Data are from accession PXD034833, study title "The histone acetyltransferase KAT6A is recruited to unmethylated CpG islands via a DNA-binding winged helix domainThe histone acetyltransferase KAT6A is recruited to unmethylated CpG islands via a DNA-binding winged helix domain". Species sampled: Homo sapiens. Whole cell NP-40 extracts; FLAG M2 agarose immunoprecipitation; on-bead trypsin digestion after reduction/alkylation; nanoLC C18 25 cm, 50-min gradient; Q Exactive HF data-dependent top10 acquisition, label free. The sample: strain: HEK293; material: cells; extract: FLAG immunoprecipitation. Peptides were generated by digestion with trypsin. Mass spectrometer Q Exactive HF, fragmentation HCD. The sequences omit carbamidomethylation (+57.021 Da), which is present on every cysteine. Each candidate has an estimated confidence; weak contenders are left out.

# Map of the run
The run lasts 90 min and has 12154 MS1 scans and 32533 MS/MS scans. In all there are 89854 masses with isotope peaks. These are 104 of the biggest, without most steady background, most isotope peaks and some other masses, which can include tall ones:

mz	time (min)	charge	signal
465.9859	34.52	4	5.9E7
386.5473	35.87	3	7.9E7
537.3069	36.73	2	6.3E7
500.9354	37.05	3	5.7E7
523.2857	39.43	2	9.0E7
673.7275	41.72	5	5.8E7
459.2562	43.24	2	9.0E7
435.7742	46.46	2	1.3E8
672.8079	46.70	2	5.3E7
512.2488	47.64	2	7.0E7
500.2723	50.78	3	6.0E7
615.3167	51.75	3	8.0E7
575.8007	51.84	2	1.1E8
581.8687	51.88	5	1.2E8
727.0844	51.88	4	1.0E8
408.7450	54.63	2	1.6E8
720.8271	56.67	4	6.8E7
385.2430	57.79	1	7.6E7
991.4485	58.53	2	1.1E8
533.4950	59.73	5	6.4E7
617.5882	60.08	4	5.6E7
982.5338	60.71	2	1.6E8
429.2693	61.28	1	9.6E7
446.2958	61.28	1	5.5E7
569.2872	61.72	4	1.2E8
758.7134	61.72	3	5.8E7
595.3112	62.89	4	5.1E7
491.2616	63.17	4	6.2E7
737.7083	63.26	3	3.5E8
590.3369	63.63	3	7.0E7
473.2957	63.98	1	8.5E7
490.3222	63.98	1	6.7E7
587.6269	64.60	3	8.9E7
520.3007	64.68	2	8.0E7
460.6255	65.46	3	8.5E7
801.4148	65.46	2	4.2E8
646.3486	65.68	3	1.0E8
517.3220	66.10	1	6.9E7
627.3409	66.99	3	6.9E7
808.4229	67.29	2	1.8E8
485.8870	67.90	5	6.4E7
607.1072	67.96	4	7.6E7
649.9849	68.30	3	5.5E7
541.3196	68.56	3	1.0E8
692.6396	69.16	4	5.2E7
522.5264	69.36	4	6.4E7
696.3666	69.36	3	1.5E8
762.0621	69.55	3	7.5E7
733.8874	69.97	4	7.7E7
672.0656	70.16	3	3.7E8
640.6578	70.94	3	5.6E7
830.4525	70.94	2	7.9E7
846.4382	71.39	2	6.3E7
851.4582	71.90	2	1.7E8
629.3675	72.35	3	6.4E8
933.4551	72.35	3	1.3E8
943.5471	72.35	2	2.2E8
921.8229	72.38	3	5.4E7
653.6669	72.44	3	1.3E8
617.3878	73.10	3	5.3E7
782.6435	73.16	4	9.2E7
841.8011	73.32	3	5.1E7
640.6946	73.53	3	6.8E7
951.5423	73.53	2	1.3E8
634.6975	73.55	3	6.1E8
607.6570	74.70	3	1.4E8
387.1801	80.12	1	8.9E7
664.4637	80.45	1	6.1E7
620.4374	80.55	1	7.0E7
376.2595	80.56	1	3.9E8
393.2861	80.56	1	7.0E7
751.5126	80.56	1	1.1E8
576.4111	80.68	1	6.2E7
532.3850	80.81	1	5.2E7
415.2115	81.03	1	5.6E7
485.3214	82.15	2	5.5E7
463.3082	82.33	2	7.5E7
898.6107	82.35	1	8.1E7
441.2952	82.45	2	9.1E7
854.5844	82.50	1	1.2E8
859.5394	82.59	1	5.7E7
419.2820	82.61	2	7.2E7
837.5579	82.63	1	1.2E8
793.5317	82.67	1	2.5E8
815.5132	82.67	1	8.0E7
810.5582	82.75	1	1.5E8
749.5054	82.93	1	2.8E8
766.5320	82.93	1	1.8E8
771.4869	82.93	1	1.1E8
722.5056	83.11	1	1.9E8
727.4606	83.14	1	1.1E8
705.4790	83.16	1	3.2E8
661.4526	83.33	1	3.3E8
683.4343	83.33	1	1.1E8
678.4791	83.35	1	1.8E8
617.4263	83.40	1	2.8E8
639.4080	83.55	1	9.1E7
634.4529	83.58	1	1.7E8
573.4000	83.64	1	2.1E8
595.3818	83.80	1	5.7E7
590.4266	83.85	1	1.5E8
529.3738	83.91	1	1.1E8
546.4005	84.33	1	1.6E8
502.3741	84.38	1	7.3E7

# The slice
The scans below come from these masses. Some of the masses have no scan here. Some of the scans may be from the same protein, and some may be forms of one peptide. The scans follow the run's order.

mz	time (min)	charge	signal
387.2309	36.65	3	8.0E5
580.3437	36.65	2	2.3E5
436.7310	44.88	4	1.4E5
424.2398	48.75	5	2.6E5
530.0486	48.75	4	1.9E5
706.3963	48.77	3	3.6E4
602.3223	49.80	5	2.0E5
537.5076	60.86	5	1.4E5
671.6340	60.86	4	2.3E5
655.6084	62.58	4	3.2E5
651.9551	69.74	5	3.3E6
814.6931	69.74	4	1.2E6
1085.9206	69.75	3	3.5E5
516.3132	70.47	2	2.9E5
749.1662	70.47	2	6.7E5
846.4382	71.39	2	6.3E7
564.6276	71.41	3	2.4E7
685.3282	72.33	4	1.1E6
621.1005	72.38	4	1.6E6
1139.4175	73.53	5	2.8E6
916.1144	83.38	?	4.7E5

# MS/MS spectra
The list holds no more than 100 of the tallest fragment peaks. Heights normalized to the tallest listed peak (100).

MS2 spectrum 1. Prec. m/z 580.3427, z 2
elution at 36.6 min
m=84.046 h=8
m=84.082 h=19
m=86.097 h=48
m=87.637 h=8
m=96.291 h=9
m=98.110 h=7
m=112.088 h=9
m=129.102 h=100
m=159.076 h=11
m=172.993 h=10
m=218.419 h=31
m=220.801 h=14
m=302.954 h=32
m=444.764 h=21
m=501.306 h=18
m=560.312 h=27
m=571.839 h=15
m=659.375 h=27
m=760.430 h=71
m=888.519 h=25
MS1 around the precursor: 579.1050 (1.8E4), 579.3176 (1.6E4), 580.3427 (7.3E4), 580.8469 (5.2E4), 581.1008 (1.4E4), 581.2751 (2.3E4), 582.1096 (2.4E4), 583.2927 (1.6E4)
Assigned peaks:
84.082  Imm-K-NH3
86.097  Imm-L/I
112.088  Imm-R-NH3
159.076  b2
444.764  y8++
501.306  b5
560.312  y5
571.839  p-NH3++
659.375  y6
760.430  y7
888.519  y8
Rank 1: SAIKTVGLQSR
Estimated confidence: 0.99
Could also be: none
Source protein: Very-long-chain 3-oxoacyl-CoA reductase (HSD17B12, Q53GQ0)

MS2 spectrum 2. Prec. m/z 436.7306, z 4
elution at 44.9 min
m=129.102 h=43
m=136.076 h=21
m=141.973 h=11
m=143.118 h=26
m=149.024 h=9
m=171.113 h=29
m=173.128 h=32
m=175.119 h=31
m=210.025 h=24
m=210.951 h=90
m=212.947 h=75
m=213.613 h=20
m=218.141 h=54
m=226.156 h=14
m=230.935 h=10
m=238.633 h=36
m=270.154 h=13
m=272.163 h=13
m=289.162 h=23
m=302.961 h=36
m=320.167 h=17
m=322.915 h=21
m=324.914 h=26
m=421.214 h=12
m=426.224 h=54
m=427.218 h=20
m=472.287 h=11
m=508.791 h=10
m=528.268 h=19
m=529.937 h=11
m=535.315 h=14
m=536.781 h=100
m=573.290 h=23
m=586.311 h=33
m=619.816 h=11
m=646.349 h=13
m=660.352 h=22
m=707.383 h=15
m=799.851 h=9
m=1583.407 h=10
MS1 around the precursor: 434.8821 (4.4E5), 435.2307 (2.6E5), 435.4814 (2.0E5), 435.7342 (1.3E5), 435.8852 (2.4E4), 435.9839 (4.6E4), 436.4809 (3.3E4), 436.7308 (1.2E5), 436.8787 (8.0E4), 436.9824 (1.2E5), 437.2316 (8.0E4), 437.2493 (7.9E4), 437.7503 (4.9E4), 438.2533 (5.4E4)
Assigned peaks:
175.119  y1
213.613  y3++
289.162  y2
426.224  y3
528.268  b9-NH3++
529.937  y13+++
536.781  b9++
573.290  y4
586.311  b10++
Rank 1: RPLRAFESDVFHNR
Estimated confidence: 0.90
Could also be: none
Source protein: TRAF-type zinc finger domain-containing protein 1 (TRAFD1, O14545)

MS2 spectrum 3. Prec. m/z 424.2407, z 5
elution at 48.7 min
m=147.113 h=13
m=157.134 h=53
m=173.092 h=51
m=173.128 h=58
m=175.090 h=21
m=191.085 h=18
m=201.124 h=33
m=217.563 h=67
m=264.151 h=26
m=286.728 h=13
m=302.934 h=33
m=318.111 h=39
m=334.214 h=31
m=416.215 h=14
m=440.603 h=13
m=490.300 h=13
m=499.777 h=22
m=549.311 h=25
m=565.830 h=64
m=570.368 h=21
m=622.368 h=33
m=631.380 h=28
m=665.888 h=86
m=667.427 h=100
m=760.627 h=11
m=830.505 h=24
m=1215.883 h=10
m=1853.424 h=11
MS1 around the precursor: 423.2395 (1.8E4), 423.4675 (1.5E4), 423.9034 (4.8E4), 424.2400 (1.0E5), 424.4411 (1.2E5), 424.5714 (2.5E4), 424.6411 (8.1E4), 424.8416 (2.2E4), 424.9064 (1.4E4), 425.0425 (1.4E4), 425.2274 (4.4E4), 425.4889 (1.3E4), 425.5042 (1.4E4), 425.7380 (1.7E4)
Assigned peaks:
147.113  y1
490.300  y4
549.311  y15+++
565.830  y10++
622.368  y11++
665.888  y12++
830.505  y7
Rank 1: AKSQGMALSLGDKINLSQKK
Estimated confidence: 0.90
Could also be: none
Source protein: Coatomer subunit beta (COPB1, P53618)

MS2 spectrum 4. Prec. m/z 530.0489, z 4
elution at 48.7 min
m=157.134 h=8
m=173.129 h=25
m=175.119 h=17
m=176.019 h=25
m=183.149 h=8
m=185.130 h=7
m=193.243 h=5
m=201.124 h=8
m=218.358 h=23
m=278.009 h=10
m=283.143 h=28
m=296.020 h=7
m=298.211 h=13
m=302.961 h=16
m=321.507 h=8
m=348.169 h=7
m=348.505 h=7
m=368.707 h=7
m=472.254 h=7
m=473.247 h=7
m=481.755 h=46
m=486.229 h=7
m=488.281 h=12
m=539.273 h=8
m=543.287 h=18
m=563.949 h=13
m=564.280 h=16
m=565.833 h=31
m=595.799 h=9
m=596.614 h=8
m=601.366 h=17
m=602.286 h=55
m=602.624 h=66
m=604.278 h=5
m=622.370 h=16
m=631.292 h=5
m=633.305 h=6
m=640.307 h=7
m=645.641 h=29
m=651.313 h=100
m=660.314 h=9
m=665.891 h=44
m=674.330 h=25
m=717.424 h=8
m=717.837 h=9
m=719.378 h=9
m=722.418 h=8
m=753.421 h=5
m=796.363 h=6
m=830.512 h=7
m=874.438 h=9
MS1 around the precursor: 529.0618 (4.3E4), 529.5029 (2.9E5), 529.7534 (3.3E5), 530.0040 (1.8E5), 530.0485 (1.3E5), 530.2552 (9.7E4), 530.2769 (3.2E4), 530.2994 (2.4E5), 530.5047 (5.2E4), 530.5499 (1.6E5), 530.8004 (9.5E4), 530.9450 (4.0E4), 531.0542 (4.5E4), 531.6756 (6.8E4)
The same neutral mass as scan 3, in a different charge state and at about the same time. The peaks in common include that scan's y7, y10++, y11++ and y12++.
Assigned peaks:
472.254  b5
565.833  y10++
622.370  y11++
665.891  y12++
674.330  b7
717.424  y6
722.418  y13++
830.512  y7
874.438  b9
Rank 1: AKSQGMALSLGDKINLSQKK
Estimated confidence: 0.90
Could also be: none
Source protein: Coatomer subunit beta (COPB1, P53618)

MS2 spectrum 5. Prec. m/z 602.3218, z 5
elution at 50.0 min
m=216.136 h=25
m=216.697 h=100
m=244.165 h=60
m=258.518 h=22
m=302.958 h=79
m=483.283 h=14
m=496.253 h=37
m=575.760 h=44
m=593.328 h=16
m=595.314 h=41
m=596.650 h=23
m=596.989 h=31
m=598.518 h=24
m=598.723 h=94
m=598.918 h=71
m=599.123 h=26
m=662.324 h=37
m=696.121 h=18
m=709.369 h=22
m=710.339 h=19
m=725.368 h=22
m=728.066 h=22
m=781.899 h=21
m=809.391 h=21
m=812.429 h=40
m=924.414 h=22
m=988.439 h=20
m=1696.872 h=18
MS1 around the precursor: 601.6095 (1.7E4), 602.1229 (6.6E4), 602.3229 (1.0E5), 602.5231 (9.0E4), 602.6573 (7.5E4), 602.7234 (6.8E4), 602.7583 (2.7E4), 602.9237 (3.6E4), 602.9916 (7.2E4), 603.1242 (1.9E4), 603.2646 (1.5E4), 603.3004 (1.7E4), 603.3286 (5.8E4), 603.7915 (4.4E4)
Assigned peaks:
575.760  y9++
598.518  p-H2O^5
598.723  p-H2O^5 isotope
662.324  y5
809.391  y6
924.414  y7
Rank 1: EVSKKPASGPGAVVRPPKAPEDFSQNWK at M+1
Estimated confidence: 0.60
Could also be: none
Source protein: RNA exonuclease 4 (REXO4, Q9GZR2), if the peptide is right

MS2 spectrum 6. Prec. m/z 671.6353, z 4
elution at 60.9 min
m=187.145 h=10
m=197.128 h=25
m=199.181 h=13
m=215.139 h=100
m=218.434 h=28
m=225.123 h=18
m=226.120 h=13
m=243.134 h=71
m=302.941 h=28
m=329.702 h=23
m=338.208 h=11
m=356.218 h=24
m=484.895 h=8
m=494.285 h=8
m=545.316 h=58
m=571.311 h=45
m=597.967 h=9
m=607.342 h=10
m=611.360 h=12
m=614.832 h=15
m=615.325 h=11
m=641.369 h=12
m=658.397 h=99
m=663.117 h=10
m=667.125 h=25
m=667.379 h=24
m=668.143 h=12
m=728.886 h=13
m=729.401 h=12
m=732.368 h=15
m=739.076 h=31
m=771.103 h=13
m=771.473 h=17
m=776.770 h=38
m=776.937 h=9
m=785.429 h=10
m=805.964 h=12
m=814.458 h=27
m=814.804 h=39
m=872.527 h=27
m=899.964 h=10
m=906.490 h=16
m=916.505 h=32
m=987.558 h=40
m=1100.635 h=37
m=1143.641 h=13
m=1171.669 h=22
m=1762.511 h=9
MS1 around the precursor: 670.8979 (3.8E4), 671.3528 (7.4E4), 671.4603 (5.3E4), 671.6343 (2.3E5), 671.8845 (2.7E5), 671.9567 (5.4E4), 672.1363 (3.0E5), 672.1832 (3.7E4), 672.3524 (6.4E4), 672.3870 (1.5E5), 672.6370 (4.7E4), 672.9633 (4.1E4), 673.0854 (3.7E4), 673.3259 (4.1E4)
Assigned peaks:
215.139  a2
225.123  b2-H2O
243.134  b2
329.702  y5++
338.208  b3-H2O
356.218  b3
494.285  y8++
545.316  y4
641.369  y5-NH3
658.397  y5
667.125  p-H2O++++
667.379  p-NH3++++
739.076  y20+++
771.473  y6
776.770  y21+++
814.458  y22+++
872.527  y7
906.490  b17++
987.558  y8
1100.635  y9
1171.669  y10
Rank 1: ELIIGDRQTGKTSIAIDTIINQKR
Estimated confidence: 0.90
Could also be: none
Source protein: ATP synthase F(1) complex subunit alpha, mitochondrial (ATP5F1A, P25705)

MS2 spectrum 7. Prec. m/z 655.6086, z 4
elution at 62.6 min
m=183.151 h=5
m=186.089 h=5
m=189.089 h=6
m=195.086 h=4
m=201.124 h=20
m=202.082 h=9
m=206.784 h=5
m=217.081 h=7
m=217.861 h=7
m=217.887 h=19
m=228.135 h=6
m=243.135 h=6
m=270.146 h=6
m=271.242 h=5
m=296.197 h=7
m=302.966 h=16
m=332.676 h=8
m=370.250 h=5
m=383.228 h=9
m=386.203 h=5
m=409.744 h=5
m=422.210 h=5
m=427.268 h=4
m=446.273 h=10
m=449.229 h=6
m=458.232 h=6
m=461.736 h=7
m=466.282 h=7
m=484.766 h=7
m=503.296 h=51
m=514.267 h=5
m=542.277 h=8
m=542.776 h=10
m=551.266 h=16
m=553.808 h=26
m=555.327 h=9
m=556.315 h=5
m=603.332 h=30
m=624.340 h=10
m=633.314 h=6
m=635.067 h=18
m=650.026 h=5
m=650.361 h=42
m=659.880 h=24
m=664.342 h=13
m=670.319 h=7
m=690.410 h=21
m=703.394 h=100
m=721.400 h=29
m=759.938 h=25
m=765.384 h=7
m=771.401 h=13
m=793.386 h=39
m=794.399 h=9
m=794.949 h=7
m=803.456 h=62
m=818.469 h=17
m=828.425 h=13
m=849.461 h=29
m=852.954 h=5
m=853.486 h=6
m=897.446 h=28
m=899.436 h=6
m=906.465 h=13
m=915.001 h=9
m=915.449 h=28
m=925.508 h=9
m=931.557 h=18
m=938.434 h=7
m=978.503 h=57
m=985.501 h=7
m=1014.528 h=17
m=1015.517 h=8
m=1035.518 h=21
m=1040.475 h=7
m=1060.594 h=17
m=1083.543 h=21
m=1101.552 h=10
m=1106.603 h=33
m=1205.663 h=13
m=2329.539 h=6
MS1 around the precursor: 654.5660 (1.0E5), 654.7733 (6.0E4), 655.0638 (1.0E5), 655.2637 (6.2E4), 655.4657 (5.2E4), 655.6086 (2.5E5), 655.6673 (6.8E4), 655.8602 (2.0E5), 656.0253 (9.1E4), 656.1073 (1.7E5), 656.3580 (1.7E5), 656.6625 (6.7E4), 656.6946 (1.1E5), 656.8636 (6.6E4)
Assigned peaks:
186.089  int GQ
189.089  int SE-CO
201.124  int SL
217.081  int SE
228.135  int GGL
370.250  b3
386.203  b7++
427.268  b4
446.273  y4
449.229  b9-H2O++
458.232  b9++
503.296  y5
542.277  b11-H2O++
542.776  b11-NH3++
553.808  y10++
555.327  b5
603.332  y11++
624.340  b6-H2O
650.361  y6
659.880  y12++
703.394  y13++
721.400  y7
759.938  y14++
771.401  b7
794.949  y15-NH3++
803.456  y15++
828.425  b8
849.461  y8
897.446  b9-H2O
915.449  b9
978.503  y9
1014.528  b10
1083.543  b11-H2O
1101.552  b11
1106.603  y10
1205.663  y11
Rank 1: KQLGQSEGSVSLSLVKEQAFGGLTR
Estimated confidence: 0.99
Could also be: none
Source protein: RNA exonuclease 4 (REXO4, Q9GZR2)

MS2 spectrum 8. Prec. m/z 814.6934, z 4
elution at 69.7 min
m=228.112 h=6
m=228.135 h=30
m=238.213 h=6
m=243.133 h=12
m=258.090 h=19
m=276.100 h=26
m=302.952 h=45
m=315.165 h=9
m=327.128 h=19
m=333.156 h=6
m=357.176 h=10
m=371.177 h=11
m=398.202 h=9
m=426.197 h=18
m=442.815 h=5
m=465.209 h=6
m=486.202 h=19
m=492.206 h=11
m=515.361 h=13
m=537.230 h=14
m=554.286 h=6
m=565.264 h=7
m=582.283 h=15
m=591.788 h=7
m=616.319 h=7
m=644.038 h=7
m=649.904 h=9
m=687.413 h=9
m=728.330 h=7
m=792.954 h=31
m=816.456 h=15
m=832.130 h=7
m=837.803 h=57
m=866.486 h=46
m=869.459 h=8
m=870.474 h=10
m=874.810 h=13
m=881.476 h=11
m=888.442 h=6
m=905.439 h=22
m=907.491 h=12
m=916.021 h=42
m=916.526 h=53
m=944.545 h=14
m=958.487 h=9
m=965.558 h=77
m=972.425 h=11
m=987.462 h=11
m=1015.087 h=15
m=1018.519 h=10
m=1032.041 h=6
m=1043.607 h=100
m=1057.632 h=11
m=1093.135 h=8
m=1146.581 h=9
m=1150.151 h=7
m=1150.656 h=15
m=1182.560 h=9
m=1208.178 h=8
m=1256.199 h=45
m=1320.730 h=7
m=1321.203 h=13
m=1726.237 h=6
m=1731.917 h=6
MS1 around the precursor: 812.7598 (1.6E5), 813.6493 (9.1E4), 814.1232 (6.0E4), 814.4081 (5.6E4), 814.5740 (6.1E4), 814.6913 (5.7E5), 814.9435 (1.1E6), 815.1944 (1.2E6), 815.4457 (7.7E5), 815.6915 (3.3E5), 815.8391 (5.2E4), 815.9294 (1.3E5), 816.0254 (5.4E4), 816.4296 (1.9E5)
Assigned peaks:
228.135  int LN
243.133  int LE
258.090  b3-H2O
276.100  b3
315.165  int SLN
327.128  int PDN
357.176  int NLE
371.177  b4-H2O
426.197  int PDNV
486.202  b5-NH3
515.361  y4
582.283  int PDNVGV
616.319  b6
644.038  y17+++
649.904  y11++
687.413  y6
728.330  b7-NH3
792.954  y14++
816.456  y7
837.803  y23+++
866.486  y15++
916.021  y16++
916.526  y16++ isotope
944.545  y8
965.558  y17++
1015.087  y18++
1043.607  y19++
1057.632  y9
1093.135  y20++
1150.151  y21++
1150.656  y21++ isotope
1256.199  y23++
1320.730  y24++
Rank 1: GMSLNLEPDNVGVVVFGNDKLIKEGDIVKR
Estimated confidence: 0.99
Could also be: none
Source protein: ATP synthase F(1) complex subunit alpha, mitochondrial (ATP5F1A, P25705)

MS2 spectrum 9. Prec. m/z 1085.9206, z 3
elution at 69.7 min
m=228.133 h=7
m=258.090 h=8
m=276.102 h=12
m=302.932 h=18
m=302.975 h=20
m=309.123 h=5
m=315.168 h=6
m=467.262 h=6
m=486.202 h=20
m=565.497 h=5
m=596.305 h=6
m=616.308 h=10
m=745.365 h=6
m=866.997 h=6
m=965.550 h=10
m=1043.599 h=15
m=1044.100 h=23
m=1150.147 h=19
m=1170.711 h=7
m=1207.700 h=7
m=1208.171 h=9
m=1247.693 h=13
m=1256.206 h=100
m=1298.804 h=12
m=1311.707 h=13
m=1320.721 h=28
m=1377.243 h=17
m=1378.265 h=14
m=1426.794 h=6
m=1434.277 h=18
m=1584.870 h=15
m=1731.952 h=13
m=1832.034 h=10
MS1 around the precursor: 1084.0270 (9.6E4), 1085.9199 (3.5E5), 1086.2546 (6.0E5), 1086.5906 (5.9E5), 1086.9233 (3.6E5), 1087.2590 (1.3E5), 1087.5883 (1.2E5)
The same neutral mass as scan 8, in a different charge state and at about the same time. Shared peaks include scan 8's b3, b6, y17++, y19++, y21++, y23++ and y24++.
Assigned peaks:
228.133  int LN
258.090  b3-H2O
276.102  b3
486.202  b5-NH3
616.308  b6
745.365  b7
965.550  y17++
1043.599  y19++
1044.100  y19++ isotope
1150.147  y21++
1170.711  y10
1247.693  y23-NH3++
1256.206  y23++
1298.804  y11
1311.707  y24-H2O++
1320.721  y24++
1377.243  y25++
1434.277  y26++
1584.870  y14
1731.952  y15
Rank 1: GMSLNLEPDNVGVVVFGNDKLIKEGDIVKR
Estimated confidence: 0.90
Could also be: none
Source protein: ATP synthase F(1) complex subunit alpha, mitochondrial (ATP5F1A, P25705)

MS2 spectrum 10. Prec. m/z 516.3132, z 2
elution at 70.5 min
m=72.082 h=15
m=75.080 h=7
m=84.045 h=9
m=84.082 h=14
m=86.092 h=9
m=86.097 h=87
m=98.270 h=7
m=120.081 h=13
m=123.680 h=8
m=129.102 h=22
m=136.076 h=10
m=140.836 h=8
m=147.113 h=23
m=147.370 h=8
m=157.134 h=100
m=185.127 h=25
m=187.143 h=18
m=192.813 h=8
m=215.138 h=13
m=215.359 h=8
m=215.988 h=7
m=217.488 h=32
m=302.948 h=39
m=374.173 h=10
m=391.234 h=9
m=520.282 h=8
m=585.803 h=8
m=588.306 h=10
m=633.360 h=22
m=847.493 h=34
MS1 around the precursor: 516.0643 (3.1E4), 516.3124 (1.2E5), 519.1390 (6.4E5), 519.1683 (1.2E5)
Assigned peaks:
84.045  Imm-E-H2O
84.082  Imm-K-NH3
86.097  Imm-L/I
129.102  y1-H2O
147.113  y1
157.134  a2
185.127  b2
187.143  int IT-CO
215.138  int IT
374.173  int LEM
391.234  y3
520.282  y4
633.360  y5
847.493  y7
Rank 1: AITILEMIK
Estimated confidence: 0.99
Could also be: none
Source protein: Enhancer of polycomb homolog 2 (EPC2, Q52LR7)

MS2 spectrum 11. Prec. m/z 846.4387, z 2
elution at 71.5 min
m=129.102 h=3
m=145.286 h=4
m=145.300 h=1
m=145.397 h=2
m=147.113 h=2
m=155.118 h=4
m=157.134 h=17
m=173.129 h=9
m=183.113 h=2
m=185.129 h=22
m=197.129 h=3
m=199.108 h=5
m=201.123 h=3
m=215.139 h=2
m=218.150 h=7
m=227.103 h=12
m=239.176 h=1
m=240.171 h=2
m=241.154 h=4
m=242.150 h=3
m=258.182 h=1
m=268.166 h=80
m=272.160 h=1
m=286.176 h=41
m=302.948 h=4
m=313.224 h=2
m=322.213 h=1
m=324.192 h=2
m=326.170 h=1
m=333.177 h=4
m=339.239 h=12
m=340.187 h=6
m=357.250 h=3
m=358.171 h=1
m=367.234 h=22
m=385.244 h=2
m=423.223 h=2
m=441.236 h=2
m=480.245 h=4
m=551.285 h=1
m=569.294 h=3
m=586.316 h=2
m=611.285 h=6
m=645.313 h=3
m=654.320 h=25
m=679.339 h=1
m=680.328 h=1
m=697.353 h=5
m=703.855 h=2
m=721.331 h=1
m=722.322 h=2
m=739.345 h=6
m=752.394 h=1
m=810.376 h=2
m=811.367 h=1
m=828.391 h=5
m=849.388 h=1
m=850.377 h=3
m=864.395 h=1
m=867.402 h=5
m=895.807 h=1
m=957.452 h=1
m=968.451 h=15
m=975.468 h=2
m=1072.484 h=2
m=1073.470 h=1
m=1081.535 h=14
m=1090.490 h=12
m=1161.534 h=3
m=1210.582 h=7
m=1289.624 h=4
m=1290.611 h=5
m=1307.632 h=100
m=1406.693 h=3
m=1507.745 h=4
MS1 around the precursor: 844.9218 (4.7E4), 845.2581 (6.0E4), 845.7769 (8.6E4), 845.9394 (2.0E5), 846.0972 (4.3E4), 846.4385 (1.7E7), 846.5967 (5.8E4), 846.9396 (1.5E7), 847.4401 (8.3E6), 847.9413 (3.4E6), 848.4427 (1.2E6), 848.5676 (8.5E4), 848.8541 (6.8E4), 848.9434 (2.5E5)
Assigned peaks:
129.102  y1-H2O
147.113  y1
157.134  a2
185.129  b2
197.129  int VP
199.108  int PE-CO
201.123  y2-NH3
215.139  int LT
218.150  y2
227.103  int PE
258.182  a3
268.166  b3-H2O
286.176  b3
326.170  int VPE
333.177  y3
340.187  int PEL
357.250  a4
358.171  int TQQ
367.234  b4-H2O
385.244  b4
441.236  int PELT
480.245  y4
569.294  int PELTQ
611.285  y5
645.313  y11-H2O++
654.320  y11++
697.353  int PELTQQ
703.855  y12++
721.331  y6-H2O
722.322  y6-NH3
739.345  y6
849.388  y7-H2O
850.377  y7-NH3
867.402  y7
968.451  y8
1081.535  y9
1210.582  y10
1289.624  y11-H2O
1290.611  y11-NH3
1307.632  y11
1406.693  y12
1507.745  y13
Rank 1: ALTVPELTQQMFDAK
Estimated confidence: 0.99
Could also be: none
Source protein: Tubulin beta-4B chain (TUBB4B, P68371) (or a close relative)

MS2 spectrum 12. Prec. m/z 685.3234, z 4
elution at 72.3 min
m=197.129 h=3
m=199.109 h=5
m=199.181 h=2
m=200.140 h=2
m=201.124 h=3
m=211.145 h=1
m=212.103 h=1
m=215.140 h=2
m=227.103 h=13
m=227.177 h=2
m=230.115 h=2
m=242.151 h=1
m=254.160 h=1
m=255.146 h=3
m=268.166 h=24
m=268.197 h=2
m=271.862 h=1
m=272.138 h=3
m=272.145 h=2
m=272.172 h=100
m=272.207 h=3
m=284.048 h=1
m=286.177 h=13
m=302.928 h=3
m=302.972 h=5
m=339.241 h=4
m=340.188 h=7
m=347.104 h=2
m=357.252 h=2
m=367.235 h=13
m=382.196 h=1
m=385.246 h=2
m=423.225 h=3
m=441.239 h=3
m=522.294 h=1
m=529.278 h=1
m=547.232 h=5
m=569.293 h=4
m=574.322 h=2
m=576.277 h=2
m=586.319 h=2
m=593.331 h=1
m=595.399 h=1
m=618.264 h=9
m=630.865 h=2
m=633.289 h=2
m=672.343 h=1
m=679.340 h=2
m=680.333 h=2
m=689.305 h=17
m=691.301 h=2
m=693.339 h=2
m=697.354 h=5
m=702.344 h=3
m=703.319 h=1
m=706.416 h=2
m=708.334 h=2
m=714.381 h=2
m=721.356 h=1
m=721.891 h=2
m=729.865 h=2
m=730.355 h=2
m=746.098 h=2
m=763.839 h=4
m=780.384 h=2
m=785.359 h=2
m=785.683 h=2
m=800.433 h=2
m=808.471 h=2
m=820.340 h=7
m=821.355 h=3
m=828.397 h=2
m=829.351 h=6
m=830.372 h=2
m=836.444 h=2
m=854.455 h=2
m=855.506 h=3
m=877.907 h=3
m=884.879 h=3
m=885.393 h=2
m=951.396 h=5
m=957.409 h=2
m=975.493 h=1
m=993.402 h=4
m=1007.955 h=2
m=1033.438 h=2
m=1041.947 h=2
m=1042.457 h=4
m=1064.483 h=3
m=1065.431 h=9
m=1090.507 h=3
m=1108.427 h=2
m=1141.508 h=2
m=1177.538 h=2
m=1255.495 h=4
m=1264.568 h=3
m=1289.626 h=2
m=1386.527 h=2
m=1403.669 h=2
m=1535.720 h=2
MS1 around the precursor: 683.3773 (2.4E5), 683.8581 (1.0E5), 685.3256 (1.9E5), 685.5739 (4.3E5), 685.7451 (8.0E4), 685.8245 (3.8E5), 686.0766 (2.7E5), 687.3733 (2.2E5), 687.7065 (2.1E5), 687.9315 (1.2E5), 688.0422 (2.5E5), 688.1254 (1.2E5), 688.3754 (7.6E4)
Relative to scan 11, the neutral mass is about 1046.40 Da heavier. Shared peaks include that scan's b3 and b4. Moved by the same mass, divided by the ion's charge: that scan's y2 to 1264.568 (y11 here), y11++ to 1177.538 (y20++ here).
Assigned peaks:
197.129  int VP
199.109  int PE-CO
200.140  int AK
201.124  int TV
212.103  int TQ-H2O
215.140  int LT
227.103  int PE
230.115  int TQ
254.160  y2-H2O
255.146  y2-NH3
268.166  b3-H2O
272.172  y2
286.177  b3
340.188  int PEL
347.104  int ACD
357.252  a4
367.235  b4-H2O
385.246  b4
441.239  int PELT
547.232  y4
569.293  int PELTQ
593.331  b6-H2O
618.264  y5
689.305  y6
697.354  int PELTQQ
706.416  b7-H2O
763.839  y13++
785.359  y20+++
820.340  y7
829.351  y14++
884.879  y15-NH3++
951.396  y8
957.409  y16++
1064.483  y18++
1065.431  y9
1177.538  y20++
1264.568  y11
Rank 1: ALTVPELTQQMFDAKNMMAACDPR
Estimated confidence: 0.99
Could also be: none
Source protein: Tubulin beta-4B chain (TUBB4B, P68371) (or a close relative)

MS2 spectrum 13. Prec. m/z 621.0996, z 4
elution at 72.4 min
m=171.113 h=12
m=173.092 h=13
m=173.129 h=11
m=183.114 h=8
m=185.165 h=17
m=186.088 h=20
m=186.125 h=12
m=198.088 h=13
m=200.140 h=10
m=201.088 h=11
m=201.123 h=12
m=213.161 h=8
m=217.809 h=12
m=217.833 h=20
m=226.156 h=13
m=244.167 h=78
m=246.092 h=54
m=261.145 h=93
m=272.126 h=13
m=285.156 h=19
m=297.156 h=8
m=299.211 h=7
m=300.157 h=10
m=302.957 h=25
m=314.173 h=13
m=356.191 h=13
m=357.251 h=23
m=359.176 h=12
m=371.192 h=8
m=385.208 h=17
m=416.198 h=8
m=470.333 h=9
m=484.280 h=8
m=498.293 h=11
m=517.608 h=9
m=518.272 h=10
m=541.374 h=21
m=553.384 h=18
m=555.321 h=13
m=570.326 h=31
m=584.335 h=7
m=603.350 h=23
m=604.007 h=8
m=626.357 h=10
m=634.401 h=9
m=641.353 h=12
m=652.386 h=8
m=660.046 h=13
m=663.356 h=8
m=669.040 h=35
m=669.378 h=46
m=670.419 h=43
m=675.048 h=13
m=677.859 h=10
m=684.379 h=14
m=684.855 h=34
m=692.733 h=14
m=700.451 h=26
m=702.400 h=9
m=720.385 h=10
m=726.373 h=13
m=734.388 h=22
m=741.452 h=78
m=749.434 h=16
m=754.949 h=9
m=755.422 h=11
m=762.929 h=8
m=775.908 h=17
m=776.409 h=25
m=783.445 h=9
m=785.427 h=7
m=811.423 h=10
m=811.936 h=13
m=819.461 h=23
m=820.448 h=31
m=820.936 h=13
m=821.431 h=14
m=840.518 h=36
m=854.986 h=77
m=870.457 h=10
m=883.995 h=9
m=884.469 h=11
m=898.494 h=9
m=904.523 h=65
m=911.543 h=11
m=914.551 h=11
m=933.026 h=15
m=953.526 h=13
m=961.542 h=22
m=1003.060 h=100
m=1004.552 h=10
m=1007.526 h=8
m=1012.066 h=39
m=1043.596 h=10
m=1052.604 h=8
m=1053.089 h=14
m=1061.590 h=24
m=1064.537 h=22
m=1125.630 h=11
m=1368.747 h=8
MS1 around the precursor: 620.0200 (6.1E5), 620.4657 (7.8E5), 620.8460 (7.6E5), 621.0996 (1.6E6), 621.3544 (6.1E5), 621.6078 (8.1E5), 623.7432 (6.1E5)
Assigned peaks:
186.088  b2
261.145  y2
272.126  int AEA
285.156  b3
299.211  int VAK
300.157  int EAV
314.173  int ALE
356.191  b4
385.208  int AALE
484.280  b5
555.321  b6
570.326  b17+++
603.350  b18+++
641.353  b20+++
675.048  b21+++
684.379  b7
754.949  b15++
755.422  y8-H2O
819.461  b16++
854.986  b17++
904.523  b18++
933.026  b19++
961.542  b20++
1003.060  b21-H2O++
1012.066  b21++
1052.604  b22-H2O++
1053.089  b22-NH3++
1061.590  b22++
1125.630  b11
Rank 1: ANVAKAEAEKIKAALEAVGGTVVLE
Estimated confidence: 0.90
Could also be: none
Source protein: Large ribosomal subunit protein bL12m (MRPL12, P52815)

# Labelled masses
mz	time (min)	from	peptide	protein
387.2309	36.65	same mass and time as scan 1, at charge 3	SAIKTVGLQSR	HSD17B12
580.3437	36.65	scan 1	SAIKTVGLQSR	HSD17B12
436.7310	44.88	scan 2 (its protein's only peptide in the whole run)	RPLRAFESDVFHNR	TRAFD1 (rests on one peptide)
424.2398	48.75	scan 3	AKSQGMALSLGDKINLSQKK	COPB1
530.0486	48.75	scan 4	AKSQGMALSLGDKINLSQKK	COPB1
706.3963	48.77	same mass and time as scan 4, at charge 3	AKSQGMALSLGDKINLSQKK	COPB1
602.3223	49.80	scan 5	EVSKKPASGPGAVVRPPKAPEDFSQNWK at M+1 (uncertain)	REXO4, if the peptide is right
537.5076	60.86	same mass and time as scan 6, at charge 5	ELIIGDRQTGKTSIAIDTIINQKR	ATP5F1A
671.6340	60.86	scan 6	ELIIGDRQTGKTSIAIDTIINQKR	ATP5F1A
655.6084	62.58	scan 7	KQLGQSEGSVSLSLVKEQAFGGLTR	REXO4
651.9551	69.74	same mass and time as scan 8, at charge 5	GMSLNLEPDNVGVVVFGNDKLIKEGDIVKR	ATP5F1A
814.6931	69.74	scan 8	GMSLNLEPDNVGVVVFGNDKLIKEGDIVKR	ATP5F1A
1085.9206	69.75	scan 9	GMSLNLEPDNVGVVVFGNDKLIKEGDIVKR	ATP5F1A
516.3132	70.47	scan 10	AITILEMIK	EPC2
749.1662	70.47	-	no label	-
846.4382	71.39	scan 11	ALTVPELTQQMFDAK	TUBB4B (or a close relative)
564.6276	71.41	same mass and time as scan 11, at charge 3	ALTVPELTQQMFDAK	TUBB4B (or a close relative)
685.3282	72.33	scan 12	ALTVPELTQQMFDAKNMMAACDPR	TUBB4B (or a close relative)
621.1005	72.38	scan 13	ANVAKAEAEKIKAALEAVGGTVVLE	MRPL12
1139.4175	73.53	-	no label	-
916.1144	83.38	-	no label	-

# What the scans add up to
- Scans 6, 8 and 9: 2 peptides of ATP synthase F(1) complex subunit alpha, mitochondrial (ATP5F1A, P25705). These scans cover residues 104-133 and 208-231 of its 553 residues.
- Scans 11 and 12: 2 peptides of Tubulin beta-4B chain (TUBB4B, P68371). These scans cover residues 283-306 of its 445 residues. Each could also come from a close relative.